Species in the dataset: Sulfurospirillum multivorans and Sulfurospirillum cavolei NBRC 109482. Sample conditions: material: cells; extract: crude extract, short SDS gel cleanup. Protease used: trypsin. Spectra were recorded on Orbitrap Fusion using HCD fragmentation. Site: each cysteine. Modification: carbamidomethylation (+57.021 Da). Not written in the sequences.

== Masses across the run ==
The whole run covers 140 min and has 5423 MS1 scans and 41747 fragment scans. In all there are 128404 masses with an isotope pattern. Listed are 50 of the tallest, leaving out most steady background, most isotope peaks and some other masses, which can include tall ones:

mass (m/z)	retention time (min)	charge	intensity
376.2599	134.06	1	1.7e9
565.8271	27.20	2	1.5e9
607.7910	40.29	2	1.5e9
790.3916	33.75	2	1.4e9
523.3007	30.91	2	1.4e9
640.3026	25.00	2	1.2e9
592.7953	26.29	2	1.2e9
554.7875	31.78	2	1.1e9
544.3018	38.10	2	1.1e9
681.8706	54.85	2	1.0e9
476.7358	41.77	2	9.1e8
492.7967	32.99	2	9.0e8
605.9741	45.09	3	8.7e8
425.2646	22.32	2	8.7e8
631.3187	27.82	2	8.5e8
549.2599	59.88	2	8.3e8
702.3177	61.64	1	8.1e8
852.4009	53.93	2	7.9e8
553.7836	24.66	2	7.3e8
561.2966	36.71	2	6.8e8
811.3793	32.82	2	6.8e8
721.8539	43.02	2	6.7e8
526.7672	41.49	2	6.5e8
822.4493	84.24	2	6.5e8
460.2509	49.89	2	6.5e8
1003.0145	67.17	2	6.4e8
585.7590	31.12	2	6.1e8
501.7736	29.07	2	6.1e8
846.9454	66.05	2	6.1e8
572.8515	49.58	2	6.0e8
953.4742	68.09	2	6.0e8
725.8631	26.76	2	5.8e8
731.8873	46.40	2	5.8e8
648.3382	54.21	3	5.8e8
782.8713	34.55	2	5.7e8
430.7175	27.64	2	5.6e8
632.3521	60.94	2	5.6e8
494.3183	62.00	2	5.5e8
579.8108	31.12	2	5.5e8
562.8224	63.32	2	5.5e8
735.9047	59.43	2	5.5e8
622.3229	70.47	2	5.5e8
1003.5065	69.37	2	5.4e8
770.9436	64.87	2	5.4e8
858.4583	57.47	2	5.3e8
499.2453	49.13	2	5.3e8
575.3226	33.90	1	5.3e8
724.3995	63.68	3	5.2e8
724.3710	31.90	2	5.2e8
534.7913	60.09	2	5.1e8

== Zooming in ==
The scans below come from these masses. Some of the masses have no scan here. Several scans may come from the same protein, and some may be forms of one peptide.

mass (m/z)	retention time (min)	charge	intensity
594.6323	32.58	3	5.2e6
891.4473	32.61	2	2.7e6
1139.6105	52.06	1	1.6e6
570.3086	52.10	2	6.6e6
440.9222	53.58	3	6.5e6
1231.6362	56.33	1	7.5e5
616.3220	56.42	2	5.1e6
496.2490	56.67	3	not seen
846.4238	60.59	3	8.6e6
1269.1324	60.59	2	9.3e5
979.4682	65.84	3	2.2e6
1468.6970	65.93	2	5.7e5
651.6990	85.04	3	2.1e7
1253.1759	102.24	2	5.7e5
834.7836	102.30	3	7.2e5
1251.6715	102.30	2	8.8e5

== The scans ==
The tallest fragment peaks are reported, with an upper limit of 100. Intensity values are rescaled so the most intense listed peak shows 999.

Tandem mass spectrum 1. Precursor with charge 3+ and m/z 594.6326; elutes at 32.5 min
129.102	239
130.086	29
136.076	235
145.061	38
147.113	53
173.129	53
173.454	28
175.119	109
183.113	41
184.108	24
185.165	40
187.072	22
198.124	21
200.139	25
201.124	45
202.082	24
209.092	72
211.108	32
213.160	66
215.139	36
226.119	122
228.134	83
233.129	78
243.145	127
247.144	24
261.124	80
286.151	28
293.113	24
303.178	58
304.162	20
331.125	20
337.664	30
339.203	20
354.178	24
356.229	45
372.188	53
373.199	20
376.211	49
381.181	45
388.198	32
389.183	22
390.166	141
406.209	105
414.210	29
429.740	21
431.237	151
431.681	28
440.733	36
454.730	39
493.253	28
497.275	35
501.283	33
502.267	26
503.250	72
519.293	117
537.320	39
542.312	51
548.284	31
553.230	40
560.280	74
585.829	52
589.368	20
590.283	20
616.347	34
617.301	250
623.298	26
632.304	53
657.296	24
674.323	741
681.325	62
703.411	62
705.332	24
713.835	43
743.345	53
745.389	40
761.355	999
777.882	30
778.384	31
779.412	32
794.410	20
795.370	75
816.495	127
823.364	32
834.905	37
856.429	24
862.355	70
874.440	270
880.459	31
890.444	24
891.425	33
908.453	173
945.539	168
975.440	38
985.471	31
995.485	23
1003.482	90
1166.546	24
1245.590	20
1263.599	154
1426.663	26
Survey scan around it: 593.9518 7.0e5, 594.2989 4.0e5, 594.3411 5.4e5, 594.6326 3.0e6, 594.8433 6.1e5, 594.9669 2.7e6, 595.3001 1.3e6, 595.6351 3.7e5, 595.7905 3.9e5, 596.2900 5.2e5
Fragment matches:
Imm-Y 136.076
int(SG) 145.061
int(LS-CO) 173.129
y(1) 175.119
int(LS-H2O) 183.113
int(GE) 187.072
a(2) 200.139
int(LS) 201.124
int(SGG) 202.082
b(2)-NH3 211.108
b(2) 228.134
int(YP-CO) 233.129
int(NK) 243.145
int(YP) 261.124
y(2)-NH3 286.151
int(YE) 293.113
y(2) 303.178
int(SGGE) 331.125
y(6)++ 337.664
b(3)-NH3 339.203
b(3) 356.229
y(7)++ 381.181
int(PYE) 390.166
int(NKY) 406.209
y(3)-NH3 414.210
y(3) 431.237
b(7)++ 454.730
b(4)-H2O 501.283
b(4)-NH3 502.267
int(PYEL) 503.250
b(4) 519.293
int(YPYE) 553.230
y(4) 560.280
int(PYELS) 590.283
b(5) 616.347
y(5) 617.301
y(11)-H2O++ 623.298
y(11)++ 632.304
y(6)-NH3 657.296
y(6) 674.323
y(12)++ 713.835
y(7)-H2O 743.345
y(7) 761.355
y(13)++ 777.882
y(13)++ isotope 778.384
b(6) 779.412
y(14)++ 834.905
y(8)-H2O 856.429
y(8) 874.440
a(7) 880.459
b(7)-H2O 890.444
b(7)-NH3 891.425
b(7) 908.453
y(9)-H2O 985.471
y(9) 1003.482
y(10) 1166.546
y(11)-H2O 1245.590
y(11) 1263.599
y(12) 1426.663
Possible peptides: {"INKYPYELSGGEQQR": "almost certain, 99%"}
Source protein: Cell division transporter, ATP-binding protein FtsE (SMUL_0847, A0AA86AKB5)

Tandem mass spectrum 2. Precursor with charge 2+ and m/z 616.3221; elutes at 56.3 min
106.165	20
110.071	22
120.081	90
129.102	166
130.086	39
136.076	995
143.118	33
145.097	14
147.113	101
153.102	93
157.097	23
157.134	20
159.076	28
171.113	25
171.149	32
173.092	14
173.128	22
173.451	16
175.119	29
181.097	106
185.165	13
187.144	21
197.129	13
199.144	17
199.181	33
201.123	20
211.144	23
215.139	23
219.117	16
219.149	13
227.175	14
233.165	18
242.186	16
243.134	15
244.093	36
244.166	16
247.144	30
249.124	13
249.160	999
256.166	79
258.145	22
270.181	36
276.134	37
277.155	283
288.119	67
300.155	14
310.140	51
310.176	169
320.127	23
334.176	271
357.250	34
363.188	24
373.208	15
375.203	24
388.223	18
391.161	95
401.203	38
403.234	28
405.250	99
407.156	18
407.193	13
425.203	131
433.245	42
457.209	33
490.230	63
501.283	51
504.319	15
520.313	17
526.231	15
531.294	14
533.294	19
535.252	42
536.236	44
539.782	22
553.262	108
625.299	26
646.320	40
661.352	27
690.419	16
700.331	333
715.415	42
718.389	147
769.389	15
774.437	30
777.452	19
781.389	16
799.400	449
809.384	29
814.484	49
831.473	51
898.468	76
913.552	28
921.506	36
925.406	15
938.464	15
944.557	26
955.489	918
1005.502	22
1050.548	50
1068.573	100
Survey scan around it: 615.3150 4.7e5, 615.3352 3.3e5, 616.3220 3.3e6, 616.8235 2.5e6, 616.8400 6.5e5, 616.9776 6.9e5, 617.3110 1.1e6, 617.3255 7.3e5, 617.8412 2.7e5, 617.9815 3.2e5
Fragment matches:
Imm-F 120.081
y(1)-H2O 129.102
y(1)-NH3 130.086
Imm-Y 136.076
int(LG-CO) 143.118
y(1) 147.113
int(GV) 157.097
int(LG) 171.113
int(VV-CO) 171.149
int(VV) 199.144
int(VF-CO) 219.149
int(QD) 244.093
int(VF) 247.144
a(2) 249.160
int(GVV) 256.166
int(LGV) 270.181
int(FQ) 276.134
b(2) 277.155
y(2) 310.176
b(3) 334.176
int(VFQ) 375.203
int(FQD) 391.161
int(GVVF) 403.234
a(4) 405.250
int(QDY) 407.156
y(3)-H2O 407.193
y(3) 425.203
b(4) 433.245
int(VFQD) 490.230
y(4)-H2O 535.252
y(4)-NH3 536.236
y(4) 553.262
y(5) 700.331
y(6)-H2O 781.389
y(6) 799.400
y(7) 898.468
y(8)-NH3 938.464
y(8) 955.489
y(9) 1068.573
Possible peptides: {"YLGVVFQDYK": "almost certain, 99%"}
Source protein: Cell division transporter, ATP-binding protein FtsE (SMUL_0847, A0AA86AKB5)
Probable co-eluting peptide: TGEILPEAFVR, charge 2, m/z 616.34; its peaks: b(2) 159.076, y(1) 175.119, b(3) 288.119, b(4) 401.203, y(6) 718.389, y(7) 831.473, y(8) 944.557

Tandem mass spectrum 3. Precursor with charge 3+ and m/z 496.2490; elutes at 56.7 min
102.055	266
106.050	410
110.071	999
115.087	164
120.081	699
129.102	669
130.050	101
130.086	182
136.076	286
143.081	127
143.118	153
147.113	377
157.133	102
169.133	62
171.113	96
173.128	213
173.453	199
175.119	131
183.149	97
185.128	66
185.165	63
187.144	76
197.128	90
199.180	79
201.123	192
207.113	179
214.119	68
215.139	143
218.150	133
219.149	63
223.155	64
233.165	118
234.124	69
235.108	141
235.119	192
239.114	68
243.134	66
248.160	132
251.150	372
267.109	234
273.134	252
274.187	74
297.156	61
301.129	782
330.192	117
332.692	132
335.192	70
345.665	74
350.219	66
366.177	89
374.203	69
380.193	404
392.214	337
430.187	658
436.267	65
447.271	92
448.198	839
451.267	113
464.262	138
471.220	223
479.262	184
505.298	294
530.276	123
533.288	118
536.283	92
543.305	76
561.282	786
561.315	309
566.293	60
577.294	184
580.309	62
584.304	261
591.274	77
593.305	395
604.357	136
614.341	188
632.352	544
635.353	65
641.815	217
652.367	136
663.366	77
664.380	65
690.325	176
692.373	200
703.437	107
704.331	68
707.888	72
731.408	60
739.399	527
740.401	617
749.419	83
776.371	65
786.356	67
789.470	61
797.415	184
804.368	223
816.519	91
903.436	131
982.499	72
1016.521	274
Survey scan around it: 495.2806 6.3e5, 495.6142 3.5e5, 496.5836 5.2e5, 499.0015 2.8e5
Fragment matches:
Imm-E 102.055
y(1) 106.050
Imm-H 110.071
Imm-F 120.081
Imm-Y 136.076
int(GGV) 214.119
int(LE-CO) 215.139
int(LH-CO) 223.155
int(HE-CO) 239.114
int(LE) 243.134
int(LH) 251.150
int(HE) 267.109
a(2) 273.134
b(2) 301.129
b(5)++ 345.665
int(VLH) 350.219
int(HEV) 366.177
int(LHE) 380.193
b(3)-H2O 430.187
b(3) 448.198
y(4) 471.220
int(VLHE) 479.262
a(4) 533.288
b(4) 561.282
y(5)-H2O 566.293
b(10)++ 577.294
y(5) 584.304
b(11)++ 641.815
b(5) 690.325
y(7) 740.401
a(7) 776.371
b(7)-H2O 786.356
y(8) 797.415
b(7) 804.368
b(8) 903.436
b(9) 1016.521
Possible peptides: {"HYFLEGGVLHEVS": "almost certain, 99%"}
Source protein: Cell division transporter, ATP-binding protein FtsE (SMUL_0847, A0AA86AKB5)

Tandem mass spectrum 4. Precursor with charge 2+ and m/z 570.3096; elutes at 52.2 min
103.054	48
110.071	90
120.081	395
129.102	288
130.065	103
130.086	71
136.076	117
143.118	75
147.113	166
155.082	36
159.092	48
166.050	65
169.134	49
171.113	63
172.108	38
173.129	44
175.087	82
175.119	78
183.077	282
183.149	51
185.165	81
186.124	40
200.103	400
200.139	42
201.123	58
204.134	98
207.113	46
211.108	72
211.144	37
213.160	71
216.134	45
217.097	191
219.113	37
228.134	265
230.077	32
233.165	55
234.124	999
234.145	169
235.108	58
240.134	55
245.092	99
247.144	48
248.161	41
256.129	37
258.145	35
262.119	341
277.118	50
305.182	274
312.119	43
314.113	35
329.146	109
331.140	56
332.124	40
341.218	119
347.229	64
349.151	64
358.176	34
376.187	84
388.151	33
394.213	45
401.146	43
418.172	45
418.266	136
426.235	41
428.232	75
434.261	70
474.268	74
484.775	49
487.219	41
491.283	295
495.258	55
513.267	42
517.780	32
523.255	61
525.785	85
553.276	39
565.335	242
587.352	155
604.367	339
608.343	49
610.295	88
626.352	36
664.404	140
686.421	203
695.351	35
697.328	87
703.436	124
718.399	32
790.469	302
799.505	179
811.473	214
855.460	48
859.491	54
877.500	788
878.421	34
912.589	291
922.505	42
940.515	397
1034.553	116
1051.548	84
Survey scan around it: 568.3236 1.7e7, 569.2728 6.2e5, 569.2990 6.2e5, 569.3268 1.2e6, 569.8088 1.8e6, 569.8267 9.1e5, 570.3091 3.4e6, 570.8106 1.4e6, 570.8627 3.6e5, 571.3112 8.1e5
Fragment matches:
Imm-F 120.081
y(1)-H2O 129.102
y(1)-NH3 130.086
y(1) 147.113
a(2) 172.108
b(2)-NH3 183.077
y(2)-H2O 186.124
b(2) 200.103
y(2) 204.134
y(3) 305.182
b(3)-NH3 312.119
b(3) 329.146
int(EFV-H2O) 358.176
int(EFV) 376.187
int(FVF) 394.213
y(4) 418.266
int(EFVF) 523.255
y(9)-H2O++ 525.785
y(5) 565.335
y(6) 664.404
y(7) 811.473
y(8)-H2O 922.505
y(8) 940.515
y(9)-NH3 1051.548
Possible peptides: {"AQEFVFITGK": "almost certain, 99%"}
Source protein: Cell division transporter, ATP-binding protein FtsE (SMUL_0847, A0AA86AKB5)
Probable co-eluting peptide: VQLLVITPTR, charge 2, m/z 570.36; its peaks: y(1) 175.119, b(2) 228.134, b(3) 341.218, y(4) 474.268, y(5) 587.352, y(6) 686.421, y(7) 799.505, y(8) 912.589

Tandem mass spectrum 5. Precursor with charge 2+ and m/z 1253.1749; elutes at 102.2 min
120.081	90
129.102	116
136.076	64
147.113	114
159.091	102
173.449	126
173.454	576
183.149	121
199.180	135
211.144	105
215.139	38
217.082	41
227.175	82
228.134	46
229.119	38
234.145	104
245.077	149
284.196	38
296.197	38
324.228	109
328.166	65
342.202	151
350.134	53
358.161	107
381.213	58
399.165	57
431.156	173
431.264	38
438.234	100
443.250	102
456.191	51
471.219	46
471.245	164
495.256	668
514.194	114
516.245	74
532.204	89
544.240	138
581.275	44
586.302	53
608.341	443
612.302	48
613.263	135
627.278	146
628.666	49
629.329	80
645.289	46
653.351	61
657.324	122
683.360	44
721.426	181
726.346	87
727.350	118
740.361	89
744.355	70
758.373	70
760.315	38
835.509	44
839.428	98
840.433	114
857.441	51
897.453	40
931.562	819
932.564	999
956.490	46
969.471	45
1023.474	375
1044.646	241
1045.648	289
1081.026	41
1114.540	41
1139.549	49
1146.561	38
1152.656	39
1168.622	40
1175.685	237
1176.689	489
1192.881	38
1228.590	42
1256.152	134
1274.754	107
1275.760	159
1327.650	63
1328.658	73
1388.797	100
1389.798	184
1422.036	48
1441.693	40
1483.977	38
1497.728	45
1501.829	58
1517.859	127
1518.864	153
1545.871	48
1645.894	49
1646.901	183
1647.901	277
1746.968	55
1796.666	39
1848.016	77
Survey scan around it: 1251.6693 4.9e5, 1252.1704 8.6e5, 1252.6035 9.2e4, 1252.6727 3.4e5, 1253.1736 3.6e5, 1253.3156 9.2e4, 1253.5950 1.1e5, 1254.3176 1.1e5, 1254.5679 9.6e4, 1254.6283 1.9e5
Fragment matches:
Imm-F 120.081
y(1)-H2O 129.102
y(1) 147.113
Imm-W 159.091
a(2) 199.180
b(2) 227.175
int(IGG) 228.134
y(2) 234.145
int(IIG) 284.196
int(LPL) 324.228
b(3) 342.202
int(IDE) 358.161
y(3) 381.213
int(DEW) 431.156
y(4) 438.234
a(4) 443.250
int(VEQN) 471.219
b(4) 471.245
y(5) 495.256
int(EWTV) 516.245
int(DEWT) 532.204
int(IDEW) 544.240
y(6) 608.341
a(5) 629.329
b(5) 657.324
y(7) 721.426
b(6)-H2O 740.361
b(6) 758.373
b(7)-H2O 839.428
b(7)-H2O isotope 840.433
b(7) 857.441
y(9) 931.562
y(9) isotope 932.564
y(10) 1044.646
y(10) isotope 1045.648
b(9) 1114.540
y(11) 1175.685
y(11) isotope 1176.689
b(10) 1228.590
y(12) 1274.754
y(12) isotope 1275.760
b(11) 1327.650
b(11) isotope 1328.658
y(13) 1388.797
y(13) isotope 1389.798
y(15) 1645.894
y(15) isotope 1646.901
y(15) 2nd isotope 1647.901
Possible peptides: {"LIDEWTVEQNVMLPLIIGGFSK via the M+3 peak": "almost certain, 99%"}
Source protein: Cell division transporter, ATP-binding protein FtsE (SMUL_0847, A0AA86AKB5)

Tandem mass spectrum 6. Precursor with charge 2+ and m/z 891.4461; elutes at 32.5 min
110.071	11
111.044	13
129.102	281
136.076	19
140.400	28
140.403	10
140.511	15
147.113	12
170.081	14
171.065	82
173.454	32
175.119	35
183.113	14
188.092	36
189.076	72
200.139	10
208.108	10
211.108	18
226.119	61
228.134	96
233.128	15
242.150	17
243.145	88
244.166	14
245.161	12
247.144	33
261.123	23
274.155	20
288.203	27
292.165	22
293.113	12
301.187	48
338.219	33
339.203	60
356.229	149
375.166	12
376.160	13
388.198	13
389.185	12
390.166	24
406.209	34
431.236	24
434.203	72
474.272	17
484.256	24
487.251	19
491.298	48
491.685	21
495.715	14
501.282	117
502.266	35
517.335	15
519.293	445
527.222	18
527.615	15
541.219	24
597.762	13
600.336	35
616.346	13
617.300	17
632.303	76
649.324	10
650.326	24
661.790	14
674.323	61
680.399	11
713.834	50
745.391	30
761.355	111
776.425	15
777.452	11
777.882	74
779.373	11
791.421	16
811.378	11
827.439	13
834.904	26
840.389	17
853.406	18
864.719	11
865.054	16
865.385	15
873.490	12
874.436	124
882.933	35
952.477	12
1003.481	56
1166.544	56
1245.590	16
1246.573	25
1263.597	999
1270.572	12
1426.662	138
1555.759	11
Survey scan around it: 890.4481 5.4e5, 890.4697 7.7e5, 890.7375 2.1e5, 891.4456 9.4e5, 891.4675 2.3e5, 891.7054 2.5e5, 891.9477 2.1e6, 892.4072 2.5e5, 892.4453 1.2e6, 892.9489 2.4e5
Same neutral mass as scan 1, in a different charge state and at about the same time. Recurring here: scan 1's y(9), y(10), y(11), y(11)++, y(12), y(12)++, y(13)++ and y(14)++.
Fragment matches:
Imm-Y 136.076
y(1) 175.119
a(2) 200.139
b(2)-NH3 211.108
b(2) 228.134
int(YP-CO) 233.128
int(NK) 243.145
int(YP) 261.123
int(KY) 292.165
int(YE) 293.113
b(3)-H2O 338.219
b(3)-NH3 339.203
b(3) 356.229
int(PYE) 390.166
int(NKY) 406.209
y(3) 431.236
a(4) 491.298
b(4)-H2O 501.282
b(4)-NH3 502.266
b(4) 519.293
b(5) 616.346
y(5) 617.300
y(11)++ 632.303
y(6) 674.323
y(12)++ 713.834
y(7) 761.355
y(13)++ 777.882
y(14)++ 834.904
y(8) 874.436
prec-NH3++ 882.933
y(9) 1003.481
y(10) 1166.544
y(11)-H2O 1245.590
y(11)-NH3 1246.573
y(11) 1263.597
y(12) 1426.662
Possible peptides: {"INKYPYELSGGEQQR": "almost certain, 99%"}
Source protein: Cell division transporter, ATP-binding protein FtsE (SMUL_0847, A0AA86AKB5)

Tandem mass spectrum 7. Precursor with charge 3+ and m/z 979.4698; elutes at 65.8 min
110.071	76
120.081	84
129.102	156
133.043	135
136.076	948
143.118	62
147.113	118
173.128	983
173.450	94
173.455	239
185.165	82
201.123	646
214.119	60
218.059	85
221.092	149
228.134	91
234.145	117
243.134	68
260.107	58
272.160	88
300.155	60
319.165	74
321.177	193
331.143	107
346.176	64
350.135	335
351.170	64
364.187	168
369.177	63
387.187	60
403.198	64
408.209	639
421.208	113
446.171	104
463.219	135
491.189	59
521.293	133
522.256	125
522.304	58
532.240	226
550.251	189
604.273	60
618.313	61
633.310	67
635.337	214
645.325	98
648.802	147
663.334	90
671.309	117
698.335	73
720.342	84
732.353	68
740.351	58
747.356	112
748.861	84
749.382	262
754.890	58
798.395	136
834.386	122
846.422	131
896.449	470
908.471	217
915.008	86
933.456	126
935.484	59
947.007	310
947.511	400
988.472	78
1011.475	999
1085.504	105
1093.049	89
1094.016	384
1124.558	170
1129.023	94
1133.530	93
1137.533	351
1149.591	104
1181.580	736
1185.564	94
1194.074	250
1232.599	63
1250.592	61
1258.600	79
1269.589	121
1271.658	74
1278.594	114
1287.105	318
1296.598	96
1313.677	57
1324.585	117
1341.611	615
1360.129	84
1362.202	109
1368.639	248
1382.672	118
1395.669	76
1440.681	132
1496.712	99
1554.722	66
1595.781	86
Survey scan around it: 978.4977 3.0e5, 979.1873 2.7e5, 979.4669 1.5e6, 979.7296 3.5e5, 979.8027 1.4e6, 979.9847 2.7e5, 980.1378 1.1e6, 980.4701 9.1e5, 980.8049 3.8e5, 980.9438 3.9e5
Fragment matches:
Imm-H 110.071
Imm-F 120.081
y(1)-H2O 129.102
Imm-C(cam) 133.043
Imm-Y 136.076
y(1) 147.113
a(2) 173.128
b(2) 201.123
int(NV) 214.119
int(CG) 218.059
int(YG) 221.092
int(NL) 228.134
y(2) 234.145
int(EL) 243.134
int(VC) 260.107
int(GEL) 300.155
y(3) 321.177
int(CGI) 331.143
b(3)-H2O 346.176
int(YGE) 350.135
b(3) 364.187
int(GELS) 387.187
b(4)-H2O 403.198
y(4) 408.209
b(4) 421.208
int(CGID) 446.171
int(LYGE) 463.219
int(DFNN) 491.189
y(5) 521.293
a(5) 522.256
b(5)-H2O 532.240
b(5) 550.251
y(6)-NH3 618.313
int(PNHGNL) 633.310
y(6) 635.337
b(6)-H2O 645.325
b(6) 663.334
y(12)++ 671.309
b(7)-H2O 732.353
b(14)-NH3++ 740.351
b(14)++ 748.861
y(7) 749.382
b(15)++ 798.395
y(8) 896.449
y(18)++ 988.472
y(9) 1011.475
b(20)-H2O++ 1085.504
y(20)++ 1094.016
y(10) 1124.558
y(21)-NH3++ 1129.023
y(21)++ 1137.533
y(11) 1181.580
y(22)-NH3++ 1185.564
y(22)++ 1194.074
y(23)++ 1258.600
b(12) 1269.589
y(24)-NH3++ 1278.594
y(24)++ 1287.105
y(12)-NH3 1324.585
y(12) 1341.611
y(25)-NH3++ 1360.129
y(25)++ 1368.639
b(13) 1382.672
y(13) 1440.681
b(14) 1496.712
y(14) 1554.722
b(15) 1595.781
Possible peptides: {"SLYGELSPNHGNLNVCGIDFNNISSSK": "almost certain, 99%"}
Source protein: Cell division transporter, ATP-binding protein FtsE (SMUL_0847, A0AA86AKB5)

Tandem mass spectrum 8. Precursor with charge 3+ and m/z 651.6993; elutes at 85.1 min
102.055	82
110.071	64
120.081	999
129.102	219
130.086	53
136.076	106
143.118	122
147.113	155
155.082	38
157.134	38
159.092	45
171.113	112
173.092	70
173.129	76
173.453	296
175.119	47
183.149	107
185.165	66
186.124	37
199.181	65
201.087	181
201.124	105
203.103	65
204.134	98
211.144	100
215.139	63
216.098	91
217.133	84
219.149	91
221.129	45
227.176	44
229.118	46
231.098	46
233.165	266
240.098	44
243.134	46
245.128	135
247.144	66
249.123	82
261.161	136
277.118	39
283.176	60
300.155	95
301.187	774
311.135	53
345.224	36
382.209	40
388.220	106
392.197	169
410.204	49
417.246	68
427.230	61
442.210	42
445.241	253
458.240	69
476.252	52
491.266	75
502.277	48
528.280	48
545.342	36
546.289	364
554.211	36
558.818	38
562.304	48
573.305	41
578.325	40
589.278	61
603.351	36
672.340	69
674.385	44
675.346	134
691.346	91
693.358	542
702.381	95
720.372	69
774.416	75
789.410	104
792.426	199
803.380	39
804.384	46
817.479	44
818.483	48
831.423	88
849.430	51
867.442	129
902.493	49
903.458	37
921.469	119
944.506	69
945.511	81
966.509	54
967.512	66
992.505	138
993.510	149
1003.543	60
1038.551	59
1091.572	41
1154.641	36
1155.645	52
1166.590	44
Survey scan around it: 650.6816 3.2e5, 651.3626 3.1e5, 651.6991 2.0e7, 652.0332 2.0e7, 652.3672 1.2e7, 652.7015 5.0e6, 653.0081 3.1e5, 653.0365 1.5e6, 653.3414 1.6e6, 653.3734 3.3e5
Fragment matches: no assignments
Possible peptides: no reliable match

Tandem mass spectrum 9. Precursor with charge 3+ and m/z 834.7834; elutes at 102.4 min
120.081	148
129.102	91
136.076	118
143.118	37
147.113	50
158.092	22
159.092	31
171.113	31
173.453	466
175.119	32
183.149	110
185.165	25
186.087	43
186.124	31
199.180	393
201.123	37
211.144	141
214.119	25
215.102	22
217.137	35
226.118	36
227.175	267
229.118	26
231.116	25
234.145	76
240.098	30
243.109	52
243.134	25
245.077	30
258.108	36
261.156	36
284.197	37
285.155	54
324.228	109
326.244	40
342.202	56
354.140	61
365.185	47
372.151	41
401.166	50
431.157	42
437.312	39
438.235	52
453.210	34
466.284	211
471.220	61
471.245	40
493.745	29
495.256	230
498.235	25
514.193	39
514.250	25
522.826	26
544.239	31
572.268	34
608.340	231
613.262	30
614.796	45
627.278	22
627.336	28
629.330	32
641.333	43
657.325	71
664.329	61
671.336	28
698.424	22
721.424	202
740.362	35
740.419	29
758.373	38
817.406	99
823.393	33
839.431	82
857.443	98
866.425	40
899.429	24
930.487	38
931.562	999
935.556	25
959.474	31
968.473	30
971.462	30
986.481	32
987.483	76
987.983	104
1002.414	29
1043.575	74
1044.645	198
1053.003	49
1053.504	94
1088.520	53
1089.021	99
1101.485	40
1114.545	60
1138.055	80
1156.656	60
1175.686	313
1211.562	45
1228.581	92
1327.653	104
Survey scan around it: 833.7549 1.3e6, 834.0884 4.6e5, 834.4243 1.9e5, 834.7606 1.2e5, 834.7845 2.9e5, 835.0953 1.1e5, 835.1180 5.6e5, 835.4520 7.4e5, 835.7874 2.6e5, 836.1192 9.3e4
Fragment matches:
Imm-F 120.081
y(1)-H2O 129.102
int(IG-CO) 143.118
y(1) 147.113
Imm-W 159.092
int(IG) 171.113
int(LP-CO) 183.149
int(NV-CO) 186.124
a(2) 199.180
int(TV) 201.123
int(LP) 211.144
int(NV) 214.119
b(2) 227.175
int(ID) 229.118
int(VM) 231.116
y(2) 234.145
int(EQ-H2O) 240.098
int(QN) 243.109
int(DE) 245.077
int(EQ) 258.108
int(IIG) 284.197
int(LPL) 324.228
b(3) 342.202
int(EQN-H2O) 354.140
int(EQN) 372.151
int(DEW) 431.157
int(LPLI) 437.312
y(4) 438.235
y(9)++ 466.284
int(VEQN) 471.220
b(4) 471.245
y(5) 495.256
y(10)++ 522.826
int(IDEW) 544.239
y(6) 608.340
a(5) 629.330
b(5) 657.325
y(7) 721.424
b(6)-H2O 740.362
b(6) 758.373
b(7)-H2O 839.431
b(7) 857.443
y(9) 931.562
b(8)-H2O 968.473
b(8) 986.481
y(10) 1044.645
b(9) 1114.545
y(11) 1175.686
b(10)-NH3 1211.562
b(10) 1228.581
b(11) 1327.653
Possible peptides: {"LIDEWTVEQNVMLPLIIGGFSK": "almost certain, 99%"}
Source protein: Cell division transporter, ATP-binding protein FtsE (SMUL_0847, A0AA86AKB5)

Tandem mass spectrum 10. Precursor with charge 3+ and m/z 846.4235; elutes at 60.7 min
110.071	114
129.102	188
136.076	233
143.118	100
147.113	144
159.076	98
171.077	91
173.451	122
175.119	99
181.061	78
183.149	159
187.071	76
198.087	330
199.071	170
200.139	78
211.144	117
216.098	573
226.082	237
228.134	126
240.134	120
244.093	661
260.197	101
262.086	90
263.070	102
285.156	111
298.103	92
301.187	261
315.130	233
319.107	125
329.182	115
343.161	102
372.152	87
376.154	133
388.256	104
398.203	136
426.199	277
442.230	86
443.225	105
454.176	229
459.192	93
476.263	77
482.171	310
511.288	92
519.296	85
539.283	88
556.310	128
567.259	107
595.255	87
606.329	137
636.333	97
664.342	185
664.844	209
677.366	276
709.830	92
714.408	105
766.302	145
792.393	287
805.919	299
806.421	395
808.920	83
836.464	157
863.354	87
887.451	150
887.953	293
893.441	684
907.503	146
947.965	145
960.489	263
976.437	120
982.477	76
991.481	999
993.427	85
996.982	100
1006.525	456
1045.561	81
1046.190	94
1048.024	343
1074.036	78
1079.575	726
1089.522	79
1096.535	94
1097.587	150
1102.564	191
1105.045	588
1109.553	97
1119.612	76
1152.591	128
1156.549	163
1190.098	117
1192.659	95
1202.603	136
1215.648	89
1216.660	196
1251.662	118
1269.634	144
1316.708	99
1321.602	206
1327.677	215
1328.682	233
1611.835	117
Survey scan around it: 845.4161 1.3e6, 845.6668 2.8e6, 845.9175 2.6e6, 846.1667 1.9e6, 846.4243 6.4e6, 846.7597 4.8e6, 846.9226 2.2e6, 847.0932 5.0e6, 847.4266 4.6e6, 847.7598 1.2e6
Fragment matches:
y(1)-H2O 129.102
Imm-Y 136.076
y(1) 147.113
b(2) 159.076
int(PI-CO) 183.149
int(DA) 187.071
b(3)-H2O 198.087
int(LN-CO) 200.139
int(PI) 211.144
b(3) 216.098
int(LN) 228.134
y(2) 260.197
int(GLN) 285.156
a(4) 301.187
b(4) 329.182
y(3) 388.256
b(5)-NH3 426.199
b(5) 443.225
y(4) 519.296
b(6)-NH3 539.283
b(6) 556.310
y(5) 606.329
y(12)-NH3++ 664.844
y(6) 677.366
b(13)++ 709.830
y(7) 792.393
y(14)++ 808.920
y(8) 893.441
y(16)++ 947.965
y(17)-H2O++ 982.477
y(17)++ 991.481
y(9) 1006.525
y(18)++ 1048.024
y(19)-NH3++ 1096.535
y(19)++ 1105.045
y(10) 1119.612
y(20)-H2O++ 1152.591
y(21)++ 1190.098
y(11) 1216.660
b(12) 1321.602
y(12)-NH3 1328.682
Possible peptides: {"ASGLNISYDRDEPIITDASMQIK": "almost certain, 99%"}
Source protein: Cell division transporter, ATP-binding protein FtsE (SMUL_0847, A0AA86AKB5)

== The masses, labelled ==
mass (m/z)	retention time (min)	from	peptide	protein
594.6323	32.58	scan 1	INKYPYELSGGEQQR	Cell division transporter, ATP-binding protein FtsE (A0AA86AKB5)
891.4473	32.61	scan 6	INKYPYELSGGEQQR	Cell division transporter, ATP-binding protein FtsE (A0AA86AKB5)
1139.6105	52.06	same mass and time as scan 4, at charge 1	AQEFVFITGK	Cell division transporter, ATP-binding protein FtsE (A0AA86AKB5)
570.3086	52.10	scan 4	AQEFVFITGK	Cell division transporter, ATP-binding protein FtsE (A0AA86AKB5)
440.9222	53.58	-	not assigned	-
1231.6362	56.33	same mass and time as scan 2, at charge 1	YLGVVFQDYK	Cell division transporter, ATP-binding protein FtsE (A0AA86AKB5)
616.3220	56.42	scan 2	YLGVVFQDYK	Cell division transporter, ATP-binding protein FtsE (A0AA86AKB5)
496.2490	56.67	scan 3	HYFLEGGVLHEVS	Cell division transporter, ATP-binding protein FtsE (A0AA86AKB5)
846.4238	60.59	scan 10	ASGLNISYDRDEPIITDASMQIK	Cell division transporter, ATP-binding protein FtsE (A0AA86AKB5)
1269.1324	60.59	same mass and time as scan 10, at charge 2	ASGLNISYDRDEPIITDASMQIK	Cell division transporter, ATP-binding protein FtsE (A0AA86AKB5)
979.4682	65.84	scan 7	SLYGELSPNHGNLNVCGIDFNNISSSK	Cell division transporter, ATP-binding protein FtsE (A0AA86AKB5)
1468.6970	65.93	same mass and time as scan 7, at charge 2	SLYGELSPNHGNLNVCGIDFNNISSSK	Cell division transporter, ATP-binding protein FtsE (A0AA86AKB5)
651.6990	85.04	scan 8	not assigned	-
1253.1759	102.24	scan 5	LIDEWTVEQNVMLPLIIGGFSK via the M+3 peak	Cell division transporter, ATP-binding protein FtsE (A0AA86AKB5)
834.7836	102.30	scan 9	LIDEWTVEQNVMLPLIIGGFSK	Cell division transporter, ATP-binding protein FtsE (A0AA86AKB5)
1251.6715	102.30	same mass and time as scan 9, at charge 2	LIDEWTVEQNVMLPLIIGGFSK	Cell division transporter, ATP-binding protein FtsE (A0AA86AKB5)

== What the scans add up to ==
- Scans 1, 2, 3, 4, 5, 6, 7, 9 and 10: 7 peptides of Cell division transporter, ATP-binding protein FtsE (SMUL_0847, A0AA86AKB5). These scans cover residues 7-39, 50-76, 83-114, 134-148 and 211-223 of its 223 residues.